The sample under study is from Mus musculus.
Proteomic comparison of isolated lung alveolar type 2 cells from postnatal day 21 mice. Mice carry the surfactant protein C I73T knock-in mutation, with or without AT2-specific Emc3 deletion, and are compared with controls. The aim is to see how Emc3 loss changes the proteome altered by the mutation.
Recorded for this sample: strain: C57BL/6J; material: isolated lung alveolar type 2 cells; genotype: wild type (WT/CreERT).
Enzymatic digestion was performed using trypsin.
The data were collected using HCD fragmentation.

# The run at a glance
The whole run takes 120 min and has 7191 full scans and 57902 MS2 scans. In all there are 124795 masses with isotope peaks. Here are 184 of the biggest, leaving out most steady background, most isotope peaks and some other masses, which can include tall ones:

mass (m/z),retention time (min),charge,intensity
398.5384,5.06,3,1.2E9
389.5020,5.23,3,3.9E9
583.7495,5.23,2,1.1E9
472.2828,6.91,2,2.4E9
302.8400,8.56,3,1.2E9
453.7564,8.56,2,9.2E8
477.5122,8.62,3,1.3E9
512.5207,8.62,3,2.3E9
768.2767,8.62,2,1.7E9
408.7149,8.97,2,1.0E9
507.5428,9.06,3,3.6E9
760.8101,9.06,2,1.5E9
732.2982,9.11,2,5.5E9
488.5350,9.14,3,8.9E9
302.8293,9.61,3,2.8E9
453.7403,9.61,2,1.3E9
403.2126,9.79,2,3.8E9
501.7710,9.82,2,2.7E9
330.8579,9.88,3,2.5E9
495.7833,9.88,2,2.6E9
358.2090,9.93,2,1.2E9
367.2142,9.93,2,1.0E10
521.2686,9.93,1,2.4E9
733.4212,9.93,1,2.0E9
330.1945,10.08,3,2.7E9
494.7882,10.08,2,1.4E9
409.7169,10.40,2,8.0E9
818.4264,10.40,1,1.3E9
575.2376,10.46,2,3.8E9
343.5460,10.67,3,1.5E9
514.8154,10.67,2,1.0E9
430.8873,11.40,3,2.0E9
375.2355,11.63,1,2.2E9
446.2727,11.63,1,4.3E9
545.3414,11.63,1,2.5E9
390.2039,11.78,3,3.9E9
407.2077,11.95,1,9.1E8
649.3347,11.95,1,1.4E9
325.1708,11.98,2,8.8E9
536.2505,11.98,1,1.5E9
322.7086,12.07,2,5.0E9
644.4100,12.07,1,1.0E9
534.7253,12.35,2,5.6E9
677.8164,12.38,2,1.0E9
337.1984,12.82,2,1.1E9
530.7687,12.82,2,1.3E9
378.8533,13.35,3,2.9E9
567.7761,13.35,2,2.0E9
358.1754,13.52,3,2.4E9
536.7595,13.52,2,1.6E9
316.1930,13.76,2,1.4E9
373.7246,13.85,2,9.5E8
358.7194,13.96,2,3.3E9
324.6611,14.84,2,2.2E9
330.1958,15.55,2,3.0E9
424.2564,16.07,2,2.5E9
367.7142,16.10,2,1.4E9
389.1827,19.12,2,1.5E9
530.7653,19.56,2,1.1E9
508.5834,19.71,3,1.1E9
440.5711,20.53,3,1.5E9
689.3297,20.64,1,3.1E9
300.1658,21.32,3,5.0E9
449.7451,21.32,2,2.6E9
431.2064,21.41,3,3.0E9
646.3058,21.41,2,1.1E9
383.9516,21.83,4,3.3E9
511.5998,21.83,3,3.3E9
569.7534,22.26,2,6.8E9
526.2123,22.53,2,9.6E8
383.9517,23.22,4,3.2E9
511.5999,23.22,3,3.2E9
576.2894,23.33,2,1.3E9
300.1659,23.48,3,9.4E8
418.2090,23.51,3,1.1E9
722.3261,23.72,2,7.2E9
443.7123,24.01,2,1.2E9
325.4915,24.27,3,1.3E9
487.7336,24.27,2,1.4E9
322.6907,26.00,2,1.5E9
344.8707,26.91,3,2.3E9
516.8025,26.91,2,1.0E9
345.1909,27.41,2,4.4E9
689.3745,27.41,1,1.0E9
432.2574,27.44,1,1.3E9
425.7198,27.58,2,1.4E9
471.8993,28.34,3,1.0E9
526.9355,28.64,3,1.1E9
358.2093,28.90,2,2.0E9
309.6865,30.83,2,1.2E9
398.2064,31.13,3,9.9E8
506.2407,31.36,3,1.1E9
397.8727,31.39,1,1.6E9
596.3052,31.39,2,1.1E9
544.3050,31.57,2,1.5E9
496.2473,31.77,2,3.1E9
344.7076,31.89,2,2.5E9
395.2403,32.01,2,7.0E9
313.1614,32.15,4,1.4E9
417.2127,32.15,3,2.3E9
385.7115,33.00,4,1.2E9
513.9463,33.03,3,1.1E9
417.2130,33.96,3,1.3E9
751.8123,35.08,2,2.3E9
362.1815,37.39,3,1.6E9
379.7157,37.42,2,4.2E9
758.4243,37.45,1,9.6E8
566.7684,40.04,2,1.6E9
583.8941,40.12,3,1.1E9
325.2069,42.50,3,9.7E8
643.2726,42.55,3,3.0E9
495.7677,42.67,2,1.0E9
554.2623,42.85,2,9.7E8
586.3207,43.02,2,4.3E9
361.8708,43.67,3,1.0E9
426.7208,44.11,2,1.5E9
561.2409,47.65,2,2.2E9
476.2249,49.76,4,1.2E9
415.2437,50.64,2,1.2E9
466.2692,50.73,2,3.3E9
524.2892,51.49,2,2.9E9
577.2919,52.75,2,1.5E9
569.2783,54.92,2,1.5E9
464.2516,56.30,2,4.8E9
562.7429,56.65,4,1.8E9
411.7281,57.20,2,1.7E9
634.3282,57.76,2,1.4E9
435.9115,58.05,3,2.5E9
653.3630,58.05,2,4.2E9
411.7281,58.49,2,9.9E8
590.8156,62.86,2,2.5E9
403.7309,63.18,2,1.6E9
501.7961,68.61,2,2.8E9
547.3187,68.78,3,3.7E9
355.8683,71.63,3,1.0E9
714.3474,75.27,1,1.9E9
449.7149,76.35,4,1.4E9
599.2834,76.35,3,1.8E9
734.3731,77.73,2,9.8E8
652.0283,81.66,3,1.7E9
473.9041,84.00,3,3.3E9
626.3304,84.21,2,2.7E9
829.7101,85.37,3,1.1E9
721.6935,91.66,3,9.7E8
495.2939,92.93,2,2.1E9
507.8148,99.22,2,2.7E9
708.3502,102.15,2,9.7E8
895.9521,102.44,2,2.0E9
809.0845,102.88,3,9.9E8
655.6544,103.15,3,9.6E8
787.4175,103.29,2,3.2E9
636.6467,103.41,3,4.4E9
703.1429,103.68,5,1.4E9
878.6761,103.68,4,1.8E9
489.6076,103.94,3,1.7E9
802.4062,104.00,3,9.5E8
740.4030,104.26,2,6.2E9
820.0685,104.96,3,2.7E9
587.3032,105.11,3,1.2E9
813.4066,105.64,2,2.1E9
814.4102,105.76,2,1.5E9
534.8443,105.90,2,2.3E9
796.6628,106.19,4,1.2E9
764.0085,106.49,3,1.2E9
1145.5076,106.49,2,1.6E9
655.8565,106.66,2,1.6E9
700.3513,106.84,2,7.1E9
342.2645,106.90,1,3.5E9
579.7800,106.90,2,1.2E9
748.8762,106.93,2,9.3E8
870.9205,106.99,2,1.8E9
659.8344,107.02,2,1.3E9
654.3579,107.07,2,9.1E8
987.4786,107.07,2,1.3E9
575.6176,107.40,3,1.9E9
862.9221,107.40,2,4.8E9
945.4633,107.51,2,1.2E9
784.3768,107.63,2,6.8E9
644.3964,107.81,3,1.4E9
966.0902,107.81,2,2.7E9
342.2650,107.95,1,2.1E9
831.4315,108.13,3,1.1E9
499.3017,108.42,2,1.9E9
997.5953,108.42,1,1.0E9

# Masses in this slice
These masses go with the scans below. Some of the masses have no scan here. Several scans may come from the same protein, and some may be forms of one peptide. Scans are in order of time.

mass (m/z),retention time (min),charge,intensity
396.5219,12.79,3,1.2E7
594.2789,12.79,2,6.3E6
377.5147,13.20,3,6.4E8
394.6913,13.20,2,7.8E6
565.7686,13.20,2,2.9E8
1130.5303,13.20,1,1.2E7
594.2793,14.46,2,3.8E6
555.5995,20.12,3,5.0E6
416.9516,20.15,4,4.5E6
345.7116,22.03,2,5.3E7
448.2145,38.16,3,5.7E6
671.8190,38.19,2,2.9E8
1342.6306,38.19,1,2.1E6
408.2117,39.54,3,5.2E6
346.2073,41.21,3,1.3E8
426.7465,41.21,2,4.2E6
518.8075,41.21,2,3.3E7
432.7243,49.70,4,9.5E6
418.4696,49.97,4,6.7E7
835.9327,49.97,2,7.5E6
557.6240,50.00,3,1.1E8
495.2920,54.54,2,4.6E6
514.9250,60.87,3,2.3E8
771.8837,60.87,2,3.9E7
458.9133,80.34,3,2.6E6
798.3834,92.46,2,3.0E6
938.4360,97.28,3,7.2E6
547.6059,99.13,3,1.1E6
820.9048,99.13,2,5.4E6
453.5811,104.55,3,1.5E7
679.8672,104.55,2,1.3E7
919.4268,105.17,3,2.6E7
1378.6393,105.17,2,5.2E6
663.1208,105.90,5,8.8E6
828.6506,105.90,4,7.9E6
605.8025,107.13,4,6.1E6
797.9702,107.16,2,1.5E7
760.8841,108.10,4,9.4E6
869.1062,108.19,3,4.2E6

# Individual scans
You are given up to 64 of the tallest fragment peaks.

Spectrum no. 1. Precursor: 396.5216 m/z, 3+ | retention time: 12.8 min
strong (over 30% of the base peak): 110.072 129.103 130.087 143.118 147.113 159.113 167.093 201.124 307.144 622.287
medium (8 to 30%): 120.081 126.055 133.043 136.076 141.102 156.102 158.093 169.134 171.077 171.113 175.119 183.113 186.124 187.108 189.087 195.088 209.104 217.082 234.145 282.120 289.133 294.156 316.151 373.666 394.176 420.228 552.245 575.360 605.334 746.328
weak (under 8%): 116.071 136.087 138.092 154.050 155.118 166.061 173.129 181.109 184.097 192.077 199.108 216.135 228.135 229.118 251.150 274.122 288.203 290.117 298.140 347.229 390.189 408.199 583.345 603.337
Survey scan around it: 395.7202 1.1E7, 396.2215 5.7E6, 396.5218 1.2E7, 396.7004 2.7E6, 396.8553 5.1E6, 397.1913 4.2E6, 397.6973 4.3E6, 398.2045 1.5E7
Matched peaks: 147.113 y1; 307.144 y2; 394.176 y3; 552.245 y5; 746.328 y6; 373.666 y6^2+; 229.118 b2; 129.103 y1-18; 130.087 y1-17; 289.133 y2-18; 290.117 y2-17; 201.124 a2; 408.199 int(NVH[Carbamidomethyl]); 110.072 H immonium; 133.043 C(cam) immonium
Leading candidate: DLNVH[Carbamidomethyl]SASC[Carbamidomethyl]K
Probability correct: 90%
Source protein: Chitinase-like protein 4 (Chil4, Q91Z98)

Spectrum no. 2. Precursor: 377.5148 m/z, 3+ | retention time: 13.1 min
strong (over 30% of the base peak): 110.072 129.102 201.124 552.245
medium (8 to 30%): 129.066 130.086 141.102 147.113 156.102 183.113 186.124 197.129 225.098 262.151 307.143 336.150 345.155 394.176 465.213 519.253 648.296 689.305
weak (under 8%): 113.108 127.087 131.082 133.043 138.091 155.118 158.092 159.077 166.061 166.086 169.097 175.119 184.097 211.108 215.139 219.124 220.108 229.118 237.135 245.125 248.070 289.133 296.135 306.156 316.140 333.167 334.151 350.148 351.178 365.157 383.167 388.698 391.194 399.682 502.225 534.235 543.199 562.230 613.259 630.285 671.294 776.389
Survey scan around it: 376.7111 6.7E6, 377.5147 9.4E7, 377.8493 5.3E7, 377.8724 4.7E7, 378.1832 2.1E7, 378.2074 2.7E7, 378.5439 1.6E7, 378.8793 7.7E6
Compared with scan 1, this peptide measures about 57.02 Da lighter. Shared peaks include that scan's b2, y1, y2, y3 and y5. Moved by the same mass, divided by the ion's charge: scan 1's y6 to 689.305, y6^2+ to 345.155.
Matched peaks: 147.113 y1; 307.143 y2; 394.176 y3; 465.213 y4; 552.245 y5; 689.305 y6; 345.155 y6^2+; 229.118 b2; 129.102 y1-18; 130.086 y1-17; 289.133 y2-18; 534.235 y5-18; 671.294 y6-18; 336.150 y6-18^2+; 211.108 b2-18; 201.124 a2; 131.082 int(SA-28); 159.077 int(SA); 225.098 int(HS); 237.135 int(VH); 248.070 int(SC[Carbamidomethyl]); 296.135 int(HSA); 351.178 int(NVH); 383.167 int(HSAS); 110.072 H immonium; 133.043 C(cam) immonium
Leading candidate: DLNVHSASC[Carbamidomethyl]K
Probability correct: 99%
Source protein: Chitinase-like protein 4 (Chil4, Q91Z98)
Apparently also in the isolation window: EILKEQESR/3 at m/z 377.87, with 175.119 y1; 262.151 y2; 391.194 y3; 519.253 y4; 648.296 y5; 776.389 y6

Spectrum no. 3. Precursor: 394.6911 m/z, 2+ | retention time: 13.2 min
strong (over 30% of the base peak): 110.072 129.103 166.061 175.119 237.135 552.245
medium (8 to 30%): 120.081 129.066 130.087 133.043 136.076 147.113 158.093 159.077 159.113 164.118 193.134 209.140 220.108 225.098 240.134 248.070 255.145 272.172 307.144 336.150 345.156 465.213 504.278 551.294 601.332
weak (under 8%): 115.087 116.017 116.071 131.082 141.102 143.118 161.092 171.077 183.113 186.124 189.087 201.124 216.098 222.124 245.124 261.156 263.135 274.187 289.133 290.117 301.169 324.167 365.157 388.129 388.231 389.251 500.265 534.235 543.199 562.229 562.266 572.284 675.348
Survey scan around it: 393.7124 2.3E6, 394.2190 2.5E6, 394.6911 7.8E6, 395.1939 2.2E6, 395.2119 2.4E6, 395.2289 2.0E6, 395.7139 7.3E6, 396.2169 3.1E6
Against scan 2, the neutral mass is about 342.15 Da lighter. The two peak together, so the shorter may have broken off the longer in the ion source. The peaks in common include that scan's y1, y2, y4, y5 and y6^2+.
Matched peaks: 147.113 y1; 307.144 y2; 465.213 y4; 552.245 y5; 345.156 y6^2+; 237.135 b2; 324.167 b3; 129.103 y1-18; 130.087 y1-17; 289.133 y2-18; 290.117 y2-17; 534.235 y5-18; 336.150 y6-18^2+; 209.140 a2; 131.082 int(SA-28); 159.077 int(SA); 225.098 int(HS); 248.070 int(SC[Carbamidomethyl]); 110.072 H immonium; 133.043 C(cam) immonium
Leading candidate: VHSASC[Carbamidomethyl]K
Probability correct: 98%
Source protein: Chitinase-like protein 4 (Chil4, Q91Z98)

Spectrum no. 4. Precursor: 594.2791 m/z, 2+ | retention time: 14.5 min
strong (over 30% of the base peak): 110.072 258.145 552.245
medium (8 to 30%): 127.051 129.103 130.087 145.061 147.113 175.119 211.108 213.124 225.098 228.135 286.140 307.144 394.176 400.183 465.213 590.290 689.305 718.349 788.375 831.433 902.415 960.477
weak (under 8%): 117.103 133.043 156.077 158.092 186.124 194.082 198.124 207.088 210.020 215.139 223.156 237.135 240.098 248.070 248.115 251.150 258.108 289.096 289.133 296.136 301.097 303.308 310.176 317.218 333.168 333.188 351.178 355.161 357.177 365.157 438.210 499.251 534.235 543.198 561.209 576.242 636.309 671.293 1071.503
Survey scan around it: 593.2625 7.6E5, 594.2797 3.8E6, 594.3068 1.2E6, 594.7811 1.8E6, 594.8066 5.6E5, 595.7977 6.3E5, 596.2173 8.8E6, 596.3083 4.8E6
Same neutral mass as scan 1, at another charge, but 2 min later. A modification may sit on another residue here, which would move the fragments between the two sites. Recurring here: scan 1's y1, y2, y3 and y5.
Matched peaks: 147.113 y1; 307.144 y2; 394.176 y3; 465.213 y4; 552.245 y5; 689.305 y6; 788.375 y7; 902.415 y8; 286.140 b2; 400.183 b3; 499.251 b4; 636.309 b5; 129.103 y1-18; 130.087 y1-17; 289.133 y2-18; 534.235 y5-18; 671.293 y6-18; 145.061 a1; 258.145 a2; 207.088 int(HS-18); 225.098 int(HS); 228.135 int(LN); 237.135 int(VH); 248.070 int(SC[Carbamidomethyl]); 296.136 int(HSA); 351.178 int(NVH); 438.210 int(NVHS); 110.072 H immonium; 133.043 C(cam) immonium
Leading candidate: [Carbamidomethyl]-DLNVHSASC[Carbamidomethyl]K
Probability correct: 75%
Source protein: Chitinase-like protein 4 (Chil4, Q91Z98), if the peptide is right

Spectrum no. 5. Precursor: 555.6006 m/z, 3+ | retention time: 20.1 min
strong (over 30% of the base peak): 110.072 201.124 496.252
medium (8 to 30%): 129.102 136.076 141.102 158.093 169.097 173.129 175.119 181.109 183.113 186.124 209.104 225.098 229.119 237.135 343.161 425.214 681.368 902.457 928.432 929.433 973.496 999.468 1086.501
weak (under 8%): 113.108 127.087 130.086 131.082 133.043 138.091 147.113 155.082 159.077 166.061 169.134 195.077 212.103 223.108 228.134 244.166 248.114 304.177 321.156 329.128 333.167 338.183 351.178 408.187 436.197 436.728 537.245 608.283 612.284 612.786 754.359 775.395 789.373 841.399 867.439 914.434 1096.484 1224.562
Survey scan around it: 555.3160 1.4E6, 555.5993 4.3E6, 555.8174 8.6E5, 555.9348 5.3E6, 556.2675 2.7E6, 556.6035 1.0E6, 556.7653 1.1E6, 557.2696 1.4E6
Relative to scan 2, this peptide measures about 534.26 Da heavier. Recurring here: scan 2's b2. Moved by the same mass: that scan's y1 to 681.368 (y5 here), y2 to 841.399 (y6 here), y3 to 928.432 (y7 here), y4 to 999.468 (y8 here), y5 to 1086.501 (y9 here).
Matched peaks: 175.119 y1; 338.183 y2; 425.214 y3; 496.252 y4; 681.368 y5; 841.399 y6; 928.432 y7; 999.468 y8; 1086.501 y9; 612.284 y10^2+; 229.119 b2; 343.161 b3; 158.093 y1-17; 321.156 y2-17; 408.187 y3-17; 201.124 a2; 131.082 int(SA-28); 159.077 int(SA); 225.098 int(HS); 228.134 int(LN); 237.135 int(VH); 351.178 int(NVH); 110.072 H immonium; 133.043 C(cam) immonium; 136.076 Y immonium; 612.786 y10^2+ iso1
Leading candidate: DLNVHSASC[Carbamidomethyl]K[Carbamidomethyl]ASYR
Probability correct: 90%
Source protein: Chitinase-like protein 4 (Chil4, Q91Z98)

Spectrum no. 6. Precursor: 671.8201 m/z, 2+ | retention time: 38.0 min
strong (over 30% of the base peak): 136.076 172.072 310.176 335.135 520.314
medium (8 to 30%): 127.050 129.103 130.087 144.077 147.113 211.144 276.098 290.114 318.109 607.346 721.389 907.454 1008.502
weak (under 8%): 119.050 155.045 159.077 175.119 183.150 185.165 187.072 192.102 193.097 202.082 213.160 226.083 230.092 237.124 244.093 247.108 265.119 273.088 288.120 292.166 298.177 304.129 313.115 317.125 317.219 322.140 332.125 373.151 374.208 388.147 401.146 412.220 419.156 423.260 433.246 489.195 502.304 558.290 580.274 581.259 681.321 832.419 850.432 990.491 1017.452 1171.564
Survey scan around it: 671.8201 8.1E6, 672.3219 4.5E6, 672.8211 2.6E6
Matched peaks: 147.113 y1; 310.176 y2; 423.260 y3; 520.314 y4; 607.346 y5; 721.389 y6; 850.432 y7; 907.454 y8; 1008.502 y9; 1171.564 y10; 172.072 b2; 335.135 b3; 129.103 y1-18; 130.087 y1-17; 292.166 y2-18; 502.304 y4-18; 832.419 y7-18; 990.491 y9-18; 155.045 b2-17; 317.125 b3-18; 318.109 b3-17; 419.156 b4-17; 144.077 a2; 159.077 int(TG); 183.150 int(PL-28); 187.072 int(GE); 202.082 int(NS); 211.144 int(PL); 226.083 int(EN-18); 237.124 int(YT-28); 244.093 int(EN); 247.108 int(YT-18); 265.119 int(YT); 288.120 int(TGE); 298.177 int(SPL); 304.129 int(GYT-18); 322.140 int(GYT); 374.208 int(PLY); 388.147 int(GENS); 412.220 int(NSPL); 136.076 Y immonium
Leading candidate: NGYTGENSPLYK
Probability correct: 99%
Source protein: Chitinase-like protein 4 (Chil4, Q91Z98)

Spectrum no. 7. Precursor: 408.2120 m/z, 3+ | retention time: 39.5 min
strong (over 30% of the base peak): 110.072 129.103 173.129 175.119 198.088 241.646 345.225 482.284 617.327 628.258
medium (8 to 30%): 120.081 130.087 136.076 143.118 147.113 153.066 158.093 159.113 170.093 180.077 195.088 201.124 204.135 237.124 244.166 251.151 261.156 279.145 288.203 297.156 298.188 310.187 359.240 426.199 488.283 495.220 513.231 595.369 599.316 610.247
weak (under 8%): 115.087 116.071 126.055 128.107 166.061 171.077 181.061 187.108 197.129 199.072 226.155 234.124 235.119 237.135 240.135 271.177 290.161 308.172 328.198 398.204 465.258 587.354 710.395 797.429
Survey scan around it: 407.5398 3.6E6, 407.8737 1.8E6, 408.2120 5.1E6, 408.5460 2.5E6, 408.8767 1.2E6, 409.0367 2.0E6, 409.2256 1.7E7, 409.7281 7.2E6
Matched peaks: 175.119 y1; 288.203 y2; 345.225 y3; 482.284 y4; 241.646 y4^2+; 595.369 y5; 298.188 y5^2+; 710.395 y6; 797.429 y7; 198.088 b2; 297.156 b3; 426.199 b4; 513.231 b5; 628.258 b6; 158.093 y1-17; 271.177 y2-17; 328.198 y3-17; 465.258 y4-17; 180.077 b2-18; 181.061 b2-17; 279.145 b3-18; 495.220 b5-18; 610.247 b6-18; 170.093 a2; 398.204 a4; 195.088 int(HG); 251.151 int(IH); 308.172 int(IHG); 110.072 H immonium
Leading candidate: QS[Dehydrated]VESDIHGLR
Probability correct: 85%
Source protein: Keratin, type I cytoskeletal 18 (Krt18, P05784) (or a close relative)

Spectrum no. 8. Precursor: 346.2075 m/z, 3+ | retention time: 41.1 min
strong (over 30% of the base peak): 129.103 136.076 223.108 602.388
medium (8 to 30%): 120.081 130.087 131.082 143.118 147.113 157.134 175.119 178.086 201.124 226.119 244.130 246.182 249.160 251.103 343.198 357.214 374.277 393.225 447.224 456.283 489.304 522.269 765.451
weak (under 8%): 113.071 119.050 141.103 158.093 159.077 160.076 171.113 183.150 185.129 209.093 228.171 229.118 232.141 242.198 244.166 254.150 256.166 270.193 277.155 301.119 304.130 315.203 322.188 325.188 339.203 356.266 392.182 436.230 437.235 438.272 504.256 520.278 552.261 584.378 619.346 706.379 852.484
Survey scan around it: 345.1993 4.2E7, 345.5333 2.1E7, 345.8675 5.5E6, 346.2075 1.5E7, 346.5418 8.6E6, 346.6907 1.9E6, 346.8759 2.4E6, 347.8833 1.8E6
Matched peaks: 147.113 y1; 246.182 y2; 374.277 y3; 489.304 y4; 602.388 y5; 765.451 y6; 852.484 y7; 185.129 b2; 129.103 y1-18; 130.087 y1-17; 228.171 y2-18; 356.266 y3-18; 584.378 y5-18; 254.150 b3-18; 157.134 a2; 244.166 a3; 343.198 int(DKV); 357.214 int(LDK); 392.182 int(YLD); 456.283 int(LDKV); 520.278 int(YLDK); 136.076 Y immonium
Leading candidate: LASYLDKVK
Probability correct: 99%
Source protein: Keratin, type I cytoskeletal 18 (Krt18, P05784) (or a close relative)

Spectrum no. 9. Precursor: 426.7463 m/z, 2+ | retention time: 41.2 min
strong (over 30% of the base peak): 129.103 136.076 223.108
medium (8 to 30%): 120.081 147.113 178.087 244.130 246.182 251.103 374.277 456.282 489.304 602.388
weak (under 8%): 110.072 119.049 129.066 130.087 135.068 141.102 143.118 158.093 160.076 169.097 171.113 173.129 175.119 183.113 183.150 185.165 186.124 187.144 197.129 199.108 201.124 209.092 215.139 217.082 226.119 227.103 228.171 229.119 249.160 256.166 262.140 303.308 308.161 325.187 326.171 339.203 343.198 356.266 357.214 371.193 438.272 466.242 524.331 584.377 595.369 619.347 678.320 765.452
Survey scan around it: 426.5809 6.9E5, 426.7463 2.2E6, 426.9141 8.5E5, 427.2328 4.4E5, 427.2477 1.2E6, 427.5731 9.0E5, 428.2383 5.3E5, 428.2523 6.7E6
Compared with scan 8, the neutral mass is about 184.12 Da lighter. The two peak together, so the shorter may have broken off the longer in the ion source. Recurring here: scan 8's y1, y2, y3, y4, y5 and y6.
Matched peaks: 147.113 y1; 246.182 y2; 374.277 y3; 489.304 y4; 602.388 y5; 765.452 y6; 251.103 b2; 129.103 y1-18; 130.087 y1-17; 228.171 y2-18; 356.266 y3-18; 584.377 y5-18; 223.108 a2; 201.124 int(LD-28); 229.119 int(LD); 244.130 int(DK); 343.198 int(DKV); 357.214 int(LDK); 456.282 int(LDKV); 136.076 Y immonium
Leading candidate: SYLDKVK
Probability correct: 99%
Source protein: Keratin, type I cytoskeletal 18 (Krt18, P05784) (or a close relative)

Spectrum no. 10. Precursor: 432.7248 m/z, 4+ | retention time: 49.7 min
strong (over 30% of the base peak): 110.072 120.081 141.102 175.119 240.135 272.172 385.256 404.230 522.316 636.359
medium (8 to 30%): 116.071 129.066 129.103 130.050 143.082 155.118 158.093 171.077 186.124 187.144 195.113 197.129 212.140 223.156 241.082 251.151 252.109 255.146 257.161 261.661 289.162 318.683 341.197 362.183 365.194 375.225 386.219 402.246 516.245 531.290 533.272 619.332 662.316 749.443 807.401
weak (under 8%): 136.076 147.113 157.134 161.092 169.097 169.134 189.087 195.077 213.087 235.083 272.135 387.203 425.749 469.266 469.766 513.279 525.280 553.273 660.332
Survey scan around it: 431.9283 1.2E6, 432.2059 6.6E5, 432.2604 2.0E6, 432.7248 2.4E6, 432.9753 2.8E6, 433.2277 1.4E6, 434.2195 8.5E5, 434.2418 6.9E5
Matched peaks: 175.119 y1; 272.172 y2; 385.256 y3; 522.316 y4; 261.661 y4^2+; 636.359 y5; 318.683 y5^2+; 749.443 y6; 375.225 y6^2+; 425.749 y7^2+; 469.266 y8^2+; 186.124 b1; 257.161 b2; 404.230 b3; 533.272 b4; 662.316 b5; 158.093 y1-17; 255.146 y2-17; 619.332 y5-17; 240.135 b2-17; 120.081 b2-18^2+; 386.219 b3-18; 387.203 b3-17; 516.245 b4-17; 161.092 int(ST-28); 171.077 int(ST-18); 189.087 int(ST); 223.156 int(HI-28); 251.151 int(HI); 252.109 int(NH); 365.194 int(LNH); 110.072 H immonium; 469.766 y8^2+ iso1
Leading candidate: [Carbamidomethyl]-KAFEEESTLNHIPR
Probability correct: 75%
Runners-up: K[Carbamidomethyl]AFEEESTLNHIPR - 15%
Source protein: Chitinase-like protein 4 (Chil4, Q91Z98)

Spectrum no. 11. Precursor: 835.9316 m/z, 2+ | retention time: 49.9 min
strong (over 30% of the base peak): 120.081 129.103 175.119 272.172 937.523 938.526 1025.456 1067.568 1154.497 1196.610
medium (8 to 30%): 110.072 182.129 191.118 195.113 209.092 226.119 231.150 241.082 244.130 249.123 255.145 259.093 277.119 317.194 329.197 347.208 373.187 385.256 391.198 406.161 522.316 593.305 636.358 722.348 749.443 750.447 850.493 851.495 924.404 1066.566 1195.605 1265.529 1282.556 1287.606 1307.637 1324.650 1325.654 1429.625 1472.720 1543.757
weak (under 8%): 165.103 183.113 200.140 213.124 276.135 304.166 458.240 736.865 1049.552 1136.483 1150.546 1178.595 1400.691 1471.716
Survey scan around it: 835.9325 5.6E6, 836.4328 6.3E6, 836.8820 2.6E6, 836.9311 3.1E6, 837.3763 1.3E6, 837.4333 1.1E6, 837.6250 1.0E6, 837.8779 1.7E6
Matched peaks: 175.119 y1; 272.172 y2; 385.256 y3; 522.316 y4; 636.358 y5; 749.443 y6; 850.493 y7; 937.523 y8; 1066.566 y9; 1195.605 y10; 1324.650 y11; 1471.716 y12; 200.140 b2; 347.208 b3; 255.145 y2-17; 182.129 b2-18; 183.113 b2-17; 329.197 b3-18; 458.240 b4-18; 406.161 int(FEE); 110.072 H immonium; 120.081 F immonium
Leading candidate: KAFEEESTLNHIPR
Probability correct: 99%
Source protein: Chitinase-like protein 4 (Chil4, Q91Z98)

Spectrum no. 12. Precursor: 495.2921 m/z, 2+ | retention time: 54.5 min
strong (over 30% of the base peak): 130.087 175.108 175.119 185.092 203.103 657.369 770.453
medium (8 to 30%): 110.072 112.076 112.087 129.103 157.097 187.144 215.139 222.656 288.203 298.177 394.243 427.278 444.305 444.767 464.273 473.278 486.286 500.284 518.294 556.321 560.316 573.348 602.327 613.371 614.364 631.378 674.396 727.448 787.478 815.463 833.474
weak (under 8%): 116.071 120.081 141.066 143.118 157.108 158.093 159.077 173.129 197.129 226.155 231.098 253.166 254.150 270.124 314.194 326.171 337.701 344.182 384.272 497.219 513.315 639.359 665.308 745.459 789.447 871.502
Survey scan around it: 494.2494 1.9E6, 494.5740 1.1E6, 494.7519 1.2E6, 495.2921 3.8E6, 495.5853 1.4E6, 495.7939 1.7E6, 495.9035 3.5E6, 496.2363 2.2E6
Matched peaks: 175.119 y1; 444.305 y3; 573.348 y4; 674.396 y5; 337.701 y5^2+; 787.478 y6; 394.243 y6^2+; 444.767 y7^2+; 203.103 b2; 815.463 b7; 157.108 y1-18; 158.093 y1-17; 314.194 y2-17; 427.278 y3-17; 556.321 y4-17; 657.369 y5-17; 770.453 y6-17; 871.502 y7-17; 185.092 b2-18; 298.177 b3-18; 175.108 a2; 486.286 parent-18^2+; 187.144 int(TL-28); 197.129 int(TL-18); 215.139 int(TL); 231.098 int(TE); 326.171 int(LTE-18); 344.182 int(LTE); 500.284 int(TELR); 112.087 R-17 immonium
Leading candidate: TTLTELRR
Probability correct: 99%
Source protein: Keratin, type I cytoskeletal 18 (Krt18, P05784) (or a close relative)

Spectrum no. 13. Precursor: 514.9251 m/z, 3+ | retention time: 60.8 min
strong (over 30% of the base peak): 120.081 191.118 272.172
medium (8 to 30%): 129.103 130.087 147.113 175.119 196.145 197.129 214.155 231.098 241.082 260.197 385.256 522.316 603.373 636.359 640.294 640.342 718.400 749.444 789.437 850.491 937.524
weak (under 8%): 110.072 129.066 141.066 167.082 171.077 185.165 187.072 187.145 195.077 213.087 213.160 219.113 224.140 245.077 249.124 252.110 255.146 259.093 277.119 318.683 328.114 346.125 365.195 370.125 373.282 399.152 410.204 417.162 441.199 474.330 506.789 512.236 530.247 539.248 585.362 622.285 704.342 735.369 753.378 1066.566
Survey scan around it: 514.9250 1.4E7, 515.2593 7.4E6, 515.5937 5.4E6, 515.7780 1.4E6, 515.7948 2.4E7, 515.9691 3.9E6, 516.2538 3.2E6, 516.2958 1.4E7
Against scan 11, the neutral mass is about 128.10 Da lighter. Recurring here: scan 11's y2, y3, y4, y5, y6, y7, y8 and y9. Moved by the same mass: that scan's b3 to 219.113 (b2 here).
Matched peaks: 175.119 y1; 272.172 y2; 385.256 y3; 522.316 y4; 636.359 y5; 318.683 y5^2+; 749.444 y6; 850.491 y7; 937.524 y8; 1066.566 y9; 219.113 b2; 255.146 y2-17; 191.118 a2; 231.098 int(EE-28); 241.082 int(EE-18); 249.124 int(FE-28); 252.110 int(NH); 259.093 int(EE); 277.119 int(FE); 328.114 int(EES-18); 346.125 int(EES); 365.195 int(LNH); 110.072 H immonium; 120.081 F immonium
Leading candidate: AFEEESTLNHIPR
Probability correct: 99%
Source protein: Chitinase-like protein 4 (Chil4, Q91Z98)
Apparently also in the isolation window: QLADETLLK/2 at m/z 515.80, with 147.113 y1; 260.197 y2; 373.282 y3; 474.330 y4; 603.373 y5; 718.400 y6; 789.437 y7

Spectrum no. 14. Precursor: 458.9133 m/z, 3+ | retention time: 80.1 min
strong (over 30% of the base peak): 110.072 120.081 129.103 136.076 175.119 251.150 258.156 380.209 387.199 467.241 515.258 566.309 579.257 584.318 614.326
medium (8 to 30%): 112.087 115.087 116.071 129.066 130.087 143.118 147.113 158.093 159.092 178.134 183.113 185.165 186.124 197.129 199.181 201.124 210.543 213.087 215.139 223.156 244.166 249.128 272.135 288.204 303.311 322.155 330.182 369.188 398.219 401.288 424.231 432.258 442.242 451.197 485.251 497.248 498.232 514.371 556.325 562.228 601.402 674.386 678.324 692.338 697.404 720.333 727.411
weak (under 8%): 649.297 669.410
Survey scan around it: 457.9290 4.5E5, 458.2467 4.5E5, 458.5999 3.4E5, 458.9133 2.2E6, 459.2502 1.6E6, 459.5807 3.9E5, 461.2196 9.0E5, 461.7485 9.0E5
Matched peaks: 175.119 y1; 322.155 y2; 451.197 y3; 579.257 y4; 678.324 y5; 251.150 b2; 398.219 b3; 485.251 b4; 584.318 b5; 697.404 b6; 158.093 y1-17; 258.156 y2-64; 515.258 y4-64; 562.228 y4-17; 614.326 y5-64; 727.411 y6-64; 387.199 y6-18^2+; 380.209 b3-18; 467.241 b4-18; 566.309 b5-18; 223.156 a2; 556.325 a5; 669.410 a6; 110.072 H immonium; 112.087 R-17 immonium; 120.081 F immonium
Leading candidate: HLFSVLVQEM[Oxidation]R
Probability correct: 99%
Source protein: Chitinase-like protein 4 (Chil4, Q91Z98)

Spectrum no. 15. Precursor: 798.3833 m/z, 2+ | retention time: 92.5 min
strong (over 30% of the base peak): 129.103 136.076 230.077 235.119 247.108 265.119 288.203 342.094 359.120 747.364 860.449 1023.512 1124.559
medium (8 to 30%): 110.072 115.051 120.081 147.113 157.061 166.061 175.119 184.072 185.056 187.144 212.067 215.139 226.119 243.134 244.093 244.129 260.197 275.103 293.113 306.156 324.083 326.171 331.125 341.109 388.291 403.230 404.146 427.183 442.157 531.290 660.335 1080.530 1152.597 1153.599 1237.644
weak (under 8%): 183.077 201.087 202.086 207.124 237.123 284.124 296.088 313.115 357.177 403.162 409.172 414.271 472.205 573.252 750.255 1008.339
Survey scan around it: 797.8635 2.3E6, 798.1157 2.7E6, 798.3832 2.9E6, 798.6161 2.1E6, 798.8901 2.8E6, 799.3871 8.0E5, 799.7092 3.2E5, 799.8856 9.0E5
Matched peaks: 175.119 y1; 288.203 y2; 403.230 y3; 531.290 y4; 660.335 y5; 747.364 y6; 860.449 y7; 1023.512 y8; 1124.559 y9; 1237.644 y10; 230.077 b2; 359.120 b3; 472.205 b4; 573.252 b5; 212.067 b2-18; 341.109 b3-18; 342.094 b3-17; 331.125 a3; 187.144 int(IT-28); 215.139 int(IT); 237.123 int(TY-28); 243.134 int(EI); 244.093 int(QD); 247.108 int(TY-18); 265.119 int(TY); 357.177 int(QDL); 136.076 Y immonium
Leading candidate: NN[Deamidated]EITYLSEQDLR
Probability correct: 75%
Runners-up: N[Deamidated]NEITYLSEQDLR - 20%
Source protein: Chitinase-like protein 4 (Chil4, Q91Z98)

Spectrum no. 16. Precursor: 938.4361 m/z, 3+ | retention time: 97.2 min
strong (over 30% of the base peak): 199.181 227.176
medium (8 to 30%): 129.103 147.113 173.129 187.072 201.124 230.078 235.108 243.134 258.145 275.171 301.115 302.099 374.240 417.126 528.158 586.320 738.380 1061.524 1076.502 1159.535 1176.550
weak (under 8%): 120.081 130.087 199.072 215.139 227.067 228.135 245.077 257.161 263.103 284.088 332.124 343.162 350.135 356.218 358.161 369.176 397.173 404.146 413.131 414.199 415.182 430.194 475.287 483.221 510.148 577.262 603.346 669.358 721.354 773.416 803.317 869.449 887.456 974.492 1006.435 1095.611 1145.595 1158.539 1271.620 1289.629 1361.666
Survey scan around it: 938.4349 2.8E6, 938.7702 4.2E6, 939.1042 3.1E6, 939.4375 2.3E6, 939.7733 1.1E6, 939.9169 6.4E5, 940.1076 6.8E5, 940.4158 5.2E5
Matched peaks: 147.113 y1; 275.171 y2; 374.240 y3; 475.287 y4; 603.346 y5; 227.176 b2; 356.218 b3; 1176.550 b10; 129.103 y1-18; 130.087 y1-17; 257.161 y2-18; 258.145 y2-17; 586.320 y5-17; 1158.539 b10-18; 199.181 a2; 173.129 int(SL-28); 187.072 int(DA); 201.124 int(SL); 215.139 int(LE-28); 227.067 int(ED-18); 228.135 int(LN); 230.078 int(ND); 235.108 int(FS); 243.134 int(LE); 245.077 int(ED); 263.103 int(DF); 284.088 int(E[Carbamidomethyl]D-18); 301.115 int(NDA); 302.099 int(E[Carbamidomethyl]D); 332.124 int(DFS-18); 343.162 int(LND); 350.135 int(DFS); 358.161 int(LED); 414.199 int(LNDA); 415.182 int(LEDG); 430.194 int(SLND); 120.081 F immonium; 1159.535 b10-18 iso1
Leading candidate: LLEDGE[Carbamidomethyl]DFSLNDALDSSNSMQTVQK
Probability correct: 15%
Runners-up: LLEDGED[Carbamidomethyl]FSLNDALDSSNSMQTVQK - 5%; LLED[Carbamidomethyl]GEDFSLNDALDSSNSMQTVQK - 5%
Source protein: Keratin, type I cytoskeletal 18 (Krt18, P05784) (or a close relative), if the peptide is right

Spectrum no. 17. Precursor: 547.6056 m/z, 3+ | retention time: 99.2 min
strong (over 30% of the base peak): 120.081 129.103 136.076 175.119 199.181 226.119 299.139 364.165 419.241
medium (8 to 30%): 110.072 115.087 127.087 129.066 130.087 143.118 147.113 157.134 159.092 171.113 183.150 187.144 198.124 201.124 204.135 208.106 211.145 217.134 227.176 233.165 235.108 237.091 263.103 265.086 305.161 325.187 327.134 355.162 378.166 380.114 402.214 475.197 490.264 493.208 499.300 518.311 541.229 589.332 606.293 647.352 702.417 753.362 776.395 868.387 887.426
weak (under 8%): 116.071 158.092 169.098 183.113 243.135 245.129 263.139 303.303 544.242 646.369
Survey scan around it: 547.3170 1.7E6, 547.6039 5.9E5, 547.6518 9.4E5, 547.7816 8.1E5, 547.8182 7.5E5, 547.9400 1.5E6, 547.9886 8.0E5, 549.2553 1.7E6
Matched peaks: 175.119 y1; 419.241 y3; 518.311 y4; 647.352 y5; 776.395 y6; 327.134 b2; 541.229 b4; 158.092 y1-17; 305.161 y2-17; 402.214 y3-17; 887.426 y7-17; 299.139 a2; 325.187 int(VPQ); 355.162 int(PQE); 378.166 int(YVD); 120.081 F immonium; 136.076 Y immonium
Leading candidate: YYVDVPQEEVPFR
Probability correct: 99%
Source protein: Tubulin-specific chaperone cofactor E-like protein (Tbcel, Q8C5W3)

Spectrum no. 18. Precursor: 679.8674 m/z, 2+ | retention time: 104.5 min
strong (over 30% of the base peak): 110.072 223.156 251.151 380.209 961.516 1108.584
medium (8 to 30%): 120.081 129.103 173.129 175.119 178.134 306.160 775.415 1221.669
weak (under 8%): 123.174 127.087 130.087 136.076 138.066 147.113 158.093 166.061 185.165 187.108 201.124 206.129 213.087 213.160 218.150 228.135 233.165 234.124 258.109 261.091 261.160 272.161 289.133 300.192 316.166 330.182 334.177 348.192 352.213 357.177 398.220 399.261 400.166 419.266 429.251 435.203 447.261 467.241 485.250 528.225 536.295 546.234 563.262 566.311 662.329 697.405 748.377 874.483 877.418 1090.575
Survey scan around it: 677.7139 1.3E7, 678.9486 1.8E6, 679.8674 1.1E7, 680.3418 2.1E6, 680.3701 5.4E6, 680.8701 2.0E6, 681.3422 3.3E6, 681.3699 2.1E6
Relative to scan 14, this peptide measures about 16.00 Da lighter. Shared peaks include scan 14's b2, b3, b4, b6 and y1. Shifted by that mass: that scan's y2 to 306.160, y3 to 435.203, y4 to 563.262, y5 to 662.329.
Matched peaks: 175.119 y1; 306.160 y2; 435.203 y3; 563.262 y4; 662.329 y5; 775.415 y6; 874.483 y7; 961.516 y8; 1108.584 y9; 1221.669 y10; 251.151 b2; 398.220 b3; 485.250 b4; 697.405 b6; 158.093 y1-17; 289.133 y2-17; 546.234 y4-17; 1090.575 y9-18; 380.209 b3-18; 467.241 b4-18; 566.311 b5-18; 223.156 a2; 185.165 int(VL-28); 187.108 int(SV); 213.160 int(VL); 228.135 int(VQ); 233.165 int(LF-28); 258.109 int(QE); 261.091 int(EM); 261.160 int(LF); 300.192 int(SVL); 316.166 int(FSV-18); 330.182 int(LFS-18); 334.177 int(FSV); 348.192 int(LFS); 357.177 int(VQE); 399.261 int(SVLV); 447.261 int(LFSV); 110.072 H immonium; 120.081 F immonium
Leading candidate: HLFSVLVQEMR
Probability correct: 99%
Source protein: Chitinase-like protein 4 (Chil4, Q91Z98)

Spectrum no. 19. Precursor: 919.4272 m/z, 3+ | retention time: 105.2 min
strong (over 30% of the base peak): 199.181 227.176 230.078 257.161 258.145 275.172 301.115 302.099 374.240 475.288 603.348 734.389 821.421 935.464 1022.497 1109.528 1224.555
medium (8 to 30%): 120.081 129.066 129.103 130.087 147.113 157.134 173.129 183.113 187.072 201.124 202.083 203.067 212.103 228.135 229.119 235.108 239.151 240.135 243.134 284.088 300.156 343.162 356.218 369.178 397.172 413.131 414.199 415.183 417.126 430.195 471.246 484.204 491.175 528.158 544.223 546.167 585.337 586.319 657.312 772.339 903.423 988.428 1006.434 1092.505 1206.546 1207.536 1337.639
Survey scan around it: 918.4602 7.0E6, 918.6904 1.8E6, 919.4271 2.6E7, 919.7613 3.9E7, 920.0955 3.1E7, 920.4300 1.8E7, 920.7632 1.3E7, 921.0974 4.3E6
Matched peaks: 147.113 y1; 275.172 y2; 374.240 y3; 475.288 y4; 603.348 y5; 734.389 y6; 821.421 y7; 935.464 y8; 1022.497 y9; 1109.528 y10; 1224.555 y11; 1337.639 y12; 227.176 b2; 356.218 b3; 471.246 b4; 657.312 b6; 772.339 b7; 1006.434 b9; 129.103 y1-18; 130.087 y1-17; 257.161 y2-18; 258.145 y2-17; 585.337 y5-18; 586.319 y5-17; 1092.505 y10-17; 1206.546 y11-18; 1207.536 y11-17; 988.428 b9-18; 199.181 a2; 173.129 int(SL-28); 183.113 int(SL-18); 187.072 int(GE); 201.124 int(SL); 202.083 int(SN); 203.067 int(DS); 228.135 int(LN); 229.119 int(LD); 230.078 int(ND); 235.108 int(FS); 243.134 int(LE); 284.088 int(EDG-18); 300.156 int(DAL); 301.115 int(NDA); 302.099 int(EDG); 343.162 int(LND); 414.199 int(LNDA); 415.183 int(LEDG); 417.126 int(DGED); 430.195 int(SLND); 120.081 F immonium
Leading candidate: LLEDGEDFSLNDALDSSNSMQTVQK
Probability correct: 99%
Source protein: Keratin, type I cytoskeletal 18 (Krt18, P05784) (or a close relative)

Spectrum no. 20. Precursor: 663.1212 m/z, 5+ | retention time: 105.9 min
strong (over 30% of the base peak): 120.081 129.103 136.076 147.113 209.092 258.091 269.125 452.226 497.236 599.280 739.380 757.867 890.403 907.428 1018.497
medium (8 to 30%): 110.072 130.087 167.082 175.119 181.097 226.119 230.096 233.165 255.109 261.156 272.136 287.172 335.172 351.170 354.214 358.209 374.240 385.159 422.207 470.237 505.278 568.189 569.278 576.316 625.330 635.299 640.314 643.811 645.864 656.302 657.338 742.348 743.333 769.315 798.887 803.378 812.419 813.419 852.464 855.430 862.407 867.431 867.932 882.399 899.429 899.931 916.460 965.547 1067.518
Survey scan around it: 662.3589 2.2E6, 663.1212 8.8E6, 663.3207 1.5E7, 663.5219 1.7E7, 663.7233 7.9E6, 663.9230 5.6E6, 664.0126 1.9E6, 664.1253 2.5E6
Matched peaks: 147.113 y1; 351.170 y3; 422.207 y4; 569.278 y5; 640.314 y6; 803.378 y7; 916.460 y8; 899.429 y15^2+; 272.136 b2; 470.237 b4; 599.280 b5; 656.302 b6; 743.333 b7; 890.403 b8; 1018.497 b9; 643.811 b12^2+; 757.867 b14^2+; 129.103 y1-18; 130.087 y1-17; 287.172 y3-64; 358.209 y4-64; 505.278 y5-64; 576.316 y6-64; 739.380 y7-64; 852.464 y8-64; 965.547 y9-64; 625.330 y11-18^2+; 867.431 y15-64^2+; 255.109 b2-17; 452.226 b4-18; 635.299 b12-17^2+; 862.407 a8; 230.096 int(PC[Carbamidomethyl]-28); 258.091 int(PC[Carbamidomethyl]); 269.125 int(PGN); 497.236 int(PGNID); 769.315 int(PC[Carbamidomethyl]LC[Carbamidomethyl]TH); 110.072 H immonium; 120.081 F immonium; 136.076 Y immonium; 867.932 y15-64^2+ iso1; 899.931 y15^2+ iso1
Leading candidate: DRPTEGSFKPGNIDPC[Carbamidomethyl]LC[Carbamidomethyl]THLIYAFAGM[Oxidation]K
Probability correct: 99%
Source protein: Chitinase-like protein 4 (Chil4, Q91Z98)

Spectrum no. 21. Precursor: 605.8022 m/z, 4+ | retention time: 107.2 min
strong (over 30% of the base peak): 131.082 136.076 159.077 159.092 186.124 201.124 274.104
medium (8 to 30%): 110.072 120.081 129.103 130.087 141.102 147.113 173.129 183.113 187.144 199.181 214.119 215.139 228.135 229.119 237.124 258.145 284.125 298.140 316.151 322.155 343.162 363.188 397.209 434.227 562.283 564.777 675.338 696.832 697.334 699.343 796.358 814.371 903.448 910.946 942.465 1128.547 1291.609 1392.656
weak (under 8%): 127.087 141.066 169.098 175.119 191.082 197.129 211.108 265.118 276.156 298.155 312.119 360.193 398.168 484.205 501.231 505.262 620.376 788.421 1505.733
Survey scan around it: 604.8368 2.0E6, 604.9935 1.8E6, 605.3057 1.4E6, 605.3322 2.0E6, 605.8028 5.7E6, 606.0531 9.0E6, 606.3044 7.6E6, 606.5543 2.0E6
Matched peaks: 147.113 y1; 276.156 y2; 363.188 y3; 434.227 y4; 505.262 y5; 562.283 y6; 699.343 y7; 814.371 y8; 942.465 y9; 1128.547 y10; 564.777 y10^2+; 1291.609 y11; 1392.656 y12; 696.832 y12^2+; 1505.733 y13; 910.946 y16^2+; 159.077 b2; 274.104 b3; 501.231 b5; 129.103 y1-18; 130.087 y1-17; 258.145 y2-18; 796.358 y8-18; 141.066 b2-18; 484.205 b5-17; 131.082 a2; 173.129 int(SI-28); 183.113 int(SI-18); 186.124 int(NV-28); 187.144 int(IT-28); 197.129 int(IT-18); 201.124 int(SI); 214.119 int(NV); 215.139 int(IT); 228.135 int(LN); 229.119 int(DL); 237.124 int(TY-28); 265.118 int(TY); 298.140 int(DSI-18); 316.151 int(DSI); 343.162 int(DLN); 110.072 H immonium; 136.076 Y immonium; 159.092 W immonium; 697.334 y12^2+ iso1
Leading candidate: SADLNVDSIITYWKDHGAASEK
Probability correct: 99%
Source protein: Chitinase-like protein 4 (Chil4, Q91Z98)

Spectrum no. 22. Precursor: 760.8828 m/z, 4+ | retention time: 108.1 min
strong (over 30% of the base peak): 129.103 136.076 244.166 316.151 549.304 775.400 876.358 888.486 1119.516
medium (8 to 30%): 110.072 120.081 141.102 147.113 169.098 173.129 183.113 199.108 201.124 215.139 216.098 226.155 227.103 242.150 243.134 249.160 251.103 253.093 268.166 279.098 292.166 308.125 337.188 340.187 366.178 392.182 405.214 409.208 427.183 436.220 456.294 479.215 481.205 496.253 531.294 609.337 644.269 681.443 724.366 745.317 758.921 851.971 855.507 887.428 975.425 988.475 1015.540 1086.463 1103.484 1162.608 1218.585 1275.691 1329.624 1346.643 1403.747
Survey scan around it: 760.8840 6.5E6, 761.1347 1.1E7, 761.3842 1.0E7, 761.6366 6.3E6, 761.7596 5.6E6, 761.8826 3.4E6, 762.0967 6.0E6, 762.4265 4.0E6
Matched peaks: 147.113 y1; 244.166 y2; 496.253 y4; 609.337 y5; 724.366 y6; 887.428 y7; 988.475 y8; 1119.516 y9; 1218.585 y10; 1346.643 y11; 308.125 b3; 436.220 b4; 549.304 b5; 775.400 b7; 888.486 b8; 129.103 y1-18; 226.155 y2-18; 1329.624 y11-17; 531.294 b5-18; 173.129 int(LS-28); 183.113 int(LS-18); 199.108 int(PE-28); 201.124 int(LS); 216.098 int(SQ); 227.103 int(PE); 242.150 int(IQ); 251.103 int(DY-28); 253.093 int(HD); 279.098 int(DY); 292.166 int(YK); 316.151 int(SLD); 340.187 int(IPE); 366.178 int(DLH); 392.182 int(LDY); 405.214 int(YIQ); 479.215 int(SLDY); 481.205 int(DLHD); 110.072 H immonium; 136.076 Y immonium
Leading candidate: SGYKIPELSQSLDYIQVMTYDLHDPK
Probability correct: 99%
Source protein: Chitinase-like protein 4 (Chil4, Q91Z98) (or a close relative)
Apparently also in the isolation window: ELAPAVSVLQLFC[Carbamidomethyl]SSPKPALR/3 at m/z 761.76, with 243.134 b2; 456.294 y4; 681.443 y6; 855.507 y8; 1015.540 y9; 1162.608 y10; 1275.691 y11; 1403.747 y12

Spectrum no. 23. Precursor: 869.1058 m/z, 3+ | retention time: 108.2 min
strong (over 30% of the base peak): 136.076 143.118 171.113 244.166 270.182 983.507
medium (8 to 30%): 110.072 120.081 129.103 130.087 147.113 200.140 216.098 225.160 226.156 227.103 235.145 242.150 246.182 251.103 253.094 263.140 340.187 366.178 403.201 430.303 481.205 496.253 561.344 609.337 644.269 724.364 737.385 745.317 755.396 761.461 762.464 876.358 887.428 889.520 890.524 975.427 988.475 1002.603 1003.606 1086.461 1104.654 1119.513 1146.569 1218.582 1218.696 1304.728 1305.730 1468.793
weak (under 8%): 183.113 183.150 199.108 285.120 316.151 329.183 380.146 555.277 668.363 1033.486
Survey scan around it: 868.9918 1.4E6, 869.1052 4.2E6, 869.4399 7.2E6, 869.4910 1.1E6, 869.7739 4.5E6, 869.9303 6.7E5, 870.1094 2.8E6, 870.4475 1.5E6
Compared with scan 22, the neutral mass is about 435.21 Da lighter. Recurring here: scan 22's y2, y4, y5, y6, y7, y8, y9 and y10. Moved by the same mass: scan 22's b7 to 340.187 (b3 here).
Matched peaks: 147.113 y1; 244.166 y2; 496.253 y4; 609.337 y5; 724.364 y6; 887.428 y7; 988.475 y8; 1119.513 y9; 1218.582 y10; 340.187 b3; 668.363 b6; 755.396 b7; 983.507 b9; 1146.569 b10; 129.103 y1-18; 130.087 y1-17; 226.156 y2-18; 737.385 b7-18; 183.150 a2; 199.108 int(PE-28); 216.098 int(SQ); 227.103 int(PE); 242.150 int(IQ); 253.094 int(HD); 316.151 int(SLD); 329.183 int(LSQ); 366.178 int(DLH); 380.146 int(TYD); 481.205 int(DLHD); 555.277 int(PELSQ); 110.072 H immonium; 136.076 Y immonium
Leading candidate: IPELSQSLDYIQVMTYDLHDPK
Probability correct: 99%
Source protein: Chitinase-like protein 4 (Chil4, Q91Z98) (or a close relative)

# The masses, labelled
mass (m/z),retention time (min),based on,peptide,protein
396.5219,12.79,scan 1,DLNVH[Carbamidomethyl]SASC[Carbamidomethyl]K,Chil4
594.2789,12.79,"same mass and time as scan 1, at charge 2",DLNVH[Carbamidomethyl]SASC[Carbamidomethyl]K,Chil4
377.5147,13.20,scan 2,DLNVHSASC[Carbamidomethyl]K,Chil4
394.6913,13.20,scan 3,VHSASC[Carbamidomethyl]K,Chil4
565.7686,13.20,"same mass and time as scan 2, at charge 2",DLNVHSASC[Carbamidomethyl]K,Chil4
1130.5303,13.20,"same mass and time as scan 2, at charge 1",DLNVHSASC[Carbamidomethyl]K,Chil4
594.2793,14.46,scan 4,[Carbamidomethyl]-DLNVHSASC[Carbamidomethyl]K (uncertain),"Chil4, if the peptide is right"
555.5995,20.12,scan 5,DLNVHSASC[Carbamidomethyl]K[Carbamidomethyl]ASYR,Chil4
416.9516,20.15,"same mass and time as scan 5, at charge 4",DLNVHSASC[Carbamidomethyl]K[Carbamidomethyl]ASYR,Chil4
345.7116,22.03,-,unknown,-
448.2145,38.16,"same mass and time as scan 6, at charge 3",NGYTGENSPLYK,Chil4
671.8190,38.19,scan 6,NGYTGENSPLYK,Chil4
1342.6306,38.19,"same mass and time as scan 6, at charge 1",NGYTGENSPLYK,Chil4
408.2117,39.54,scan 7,QS[Dehydrated]VESDIHGLR,Krt18 (or a close relative)
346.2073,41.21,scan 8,LASYLDKVK,Krt18 (or a close relative)
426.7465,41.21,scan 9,SYLDKVK,Krt18 (or a close relative)
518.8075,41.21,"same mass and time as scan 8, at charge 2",LASYLDKVK,Krt18 (or a close relative)
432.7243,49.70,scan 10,[Carbamidomethyl]-KAFEEESTLNHIPR (site uncertain),Chil4
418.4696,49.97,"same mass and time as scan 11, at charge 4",KAFEEESTLNHIPR,Chil4
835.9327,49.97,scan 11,KAFEEESTLNHIPR,Chil4
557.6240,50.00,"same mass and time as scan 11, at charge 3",KAFEEESTLNHIPR,Chil4
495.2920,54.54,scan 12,TTLTELRR,Krt18 (or a close relative)
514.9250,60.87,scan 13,AFEEESTLNHIPR,Chil4
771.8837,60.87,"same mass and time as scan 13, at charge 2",AFEEESTLNHIPR,Chil4
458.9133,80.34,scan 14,HLFSVLVQEM[Oxidation]R,Chil4
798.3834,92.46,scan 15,NN[Deamidated]EITYLSEQDLR (site uncertain),Chil4
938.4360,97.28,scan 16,LLEDGE[Carbamidomethyl]DFSLNDALDSSNSMQTVQK (only a guess),"Krt18 (or a close relative), if the peptide is right"
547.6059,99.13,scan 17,YYVDVPQEEVPFR,Tbcel
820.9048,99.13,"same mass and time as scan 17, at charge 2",YYVDVPQEEVPFR,Tbcel
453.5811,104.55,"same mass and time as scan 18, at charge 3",HLFSVLVQEMR,Chil4
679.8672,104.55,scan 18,HLFSVLVQEMR,Chil4
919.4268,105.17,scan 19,LLEDGEDFSLNDALDSSNSMQTVQK,Krt18 (or a close relative)
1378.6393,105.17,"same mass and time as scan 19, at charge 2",LLEDGEDFSLNDALDSSNSMQTVQK,Krt18 (or a close relative)
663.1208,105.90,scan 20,DRPTEGSFKPGNIDPC[Carbamidomethyl]LC[Carbamidomethyl]THLIYAFAGM[Oxidation]K,Chil4
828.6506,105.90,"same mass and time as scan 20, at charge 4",DRPTEGSFKPGNIDPC[Carbamidomethyl]LC[Carbamidomethyl]THLIYAFAGM[Oxidation]K,Chil4
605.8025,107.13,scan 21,SADLNVDSIITYWKDHGAASEK,Chil4
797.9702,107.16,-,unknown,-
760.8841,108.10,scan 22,SGYKIPELSQSLDYIQVMTYDLHDPK,Chil4 (or a close relative)
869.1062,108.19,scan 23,IPELSQSLDYIQVMTYDLHDPK,Chil4 (or a close relative)

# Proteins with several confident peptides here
- Scans 1, 2, 3, 5, 6, 10, 11, 13, 14, 15, 18, 20, 21, 22 and 23: 12 peptides of Chitinase-like protein 4 (Chil4, Q91Z98). These scans cover residues 34-75, 153-177, 193-230, 238-259 and 386-399 of its 402 residues. 2 of the peptides could also come from a close relative. Scan 4 may belong here too.
- Scans 7, 8, 9, 12 and 19: 5 peptides of Keratin, type I cytoskeletal 18 (Krt18, P05784). These scans cover residues 83-91, 169-179, 287-294 and 376-400 of its 423 residues. Scan 16 may belong here too.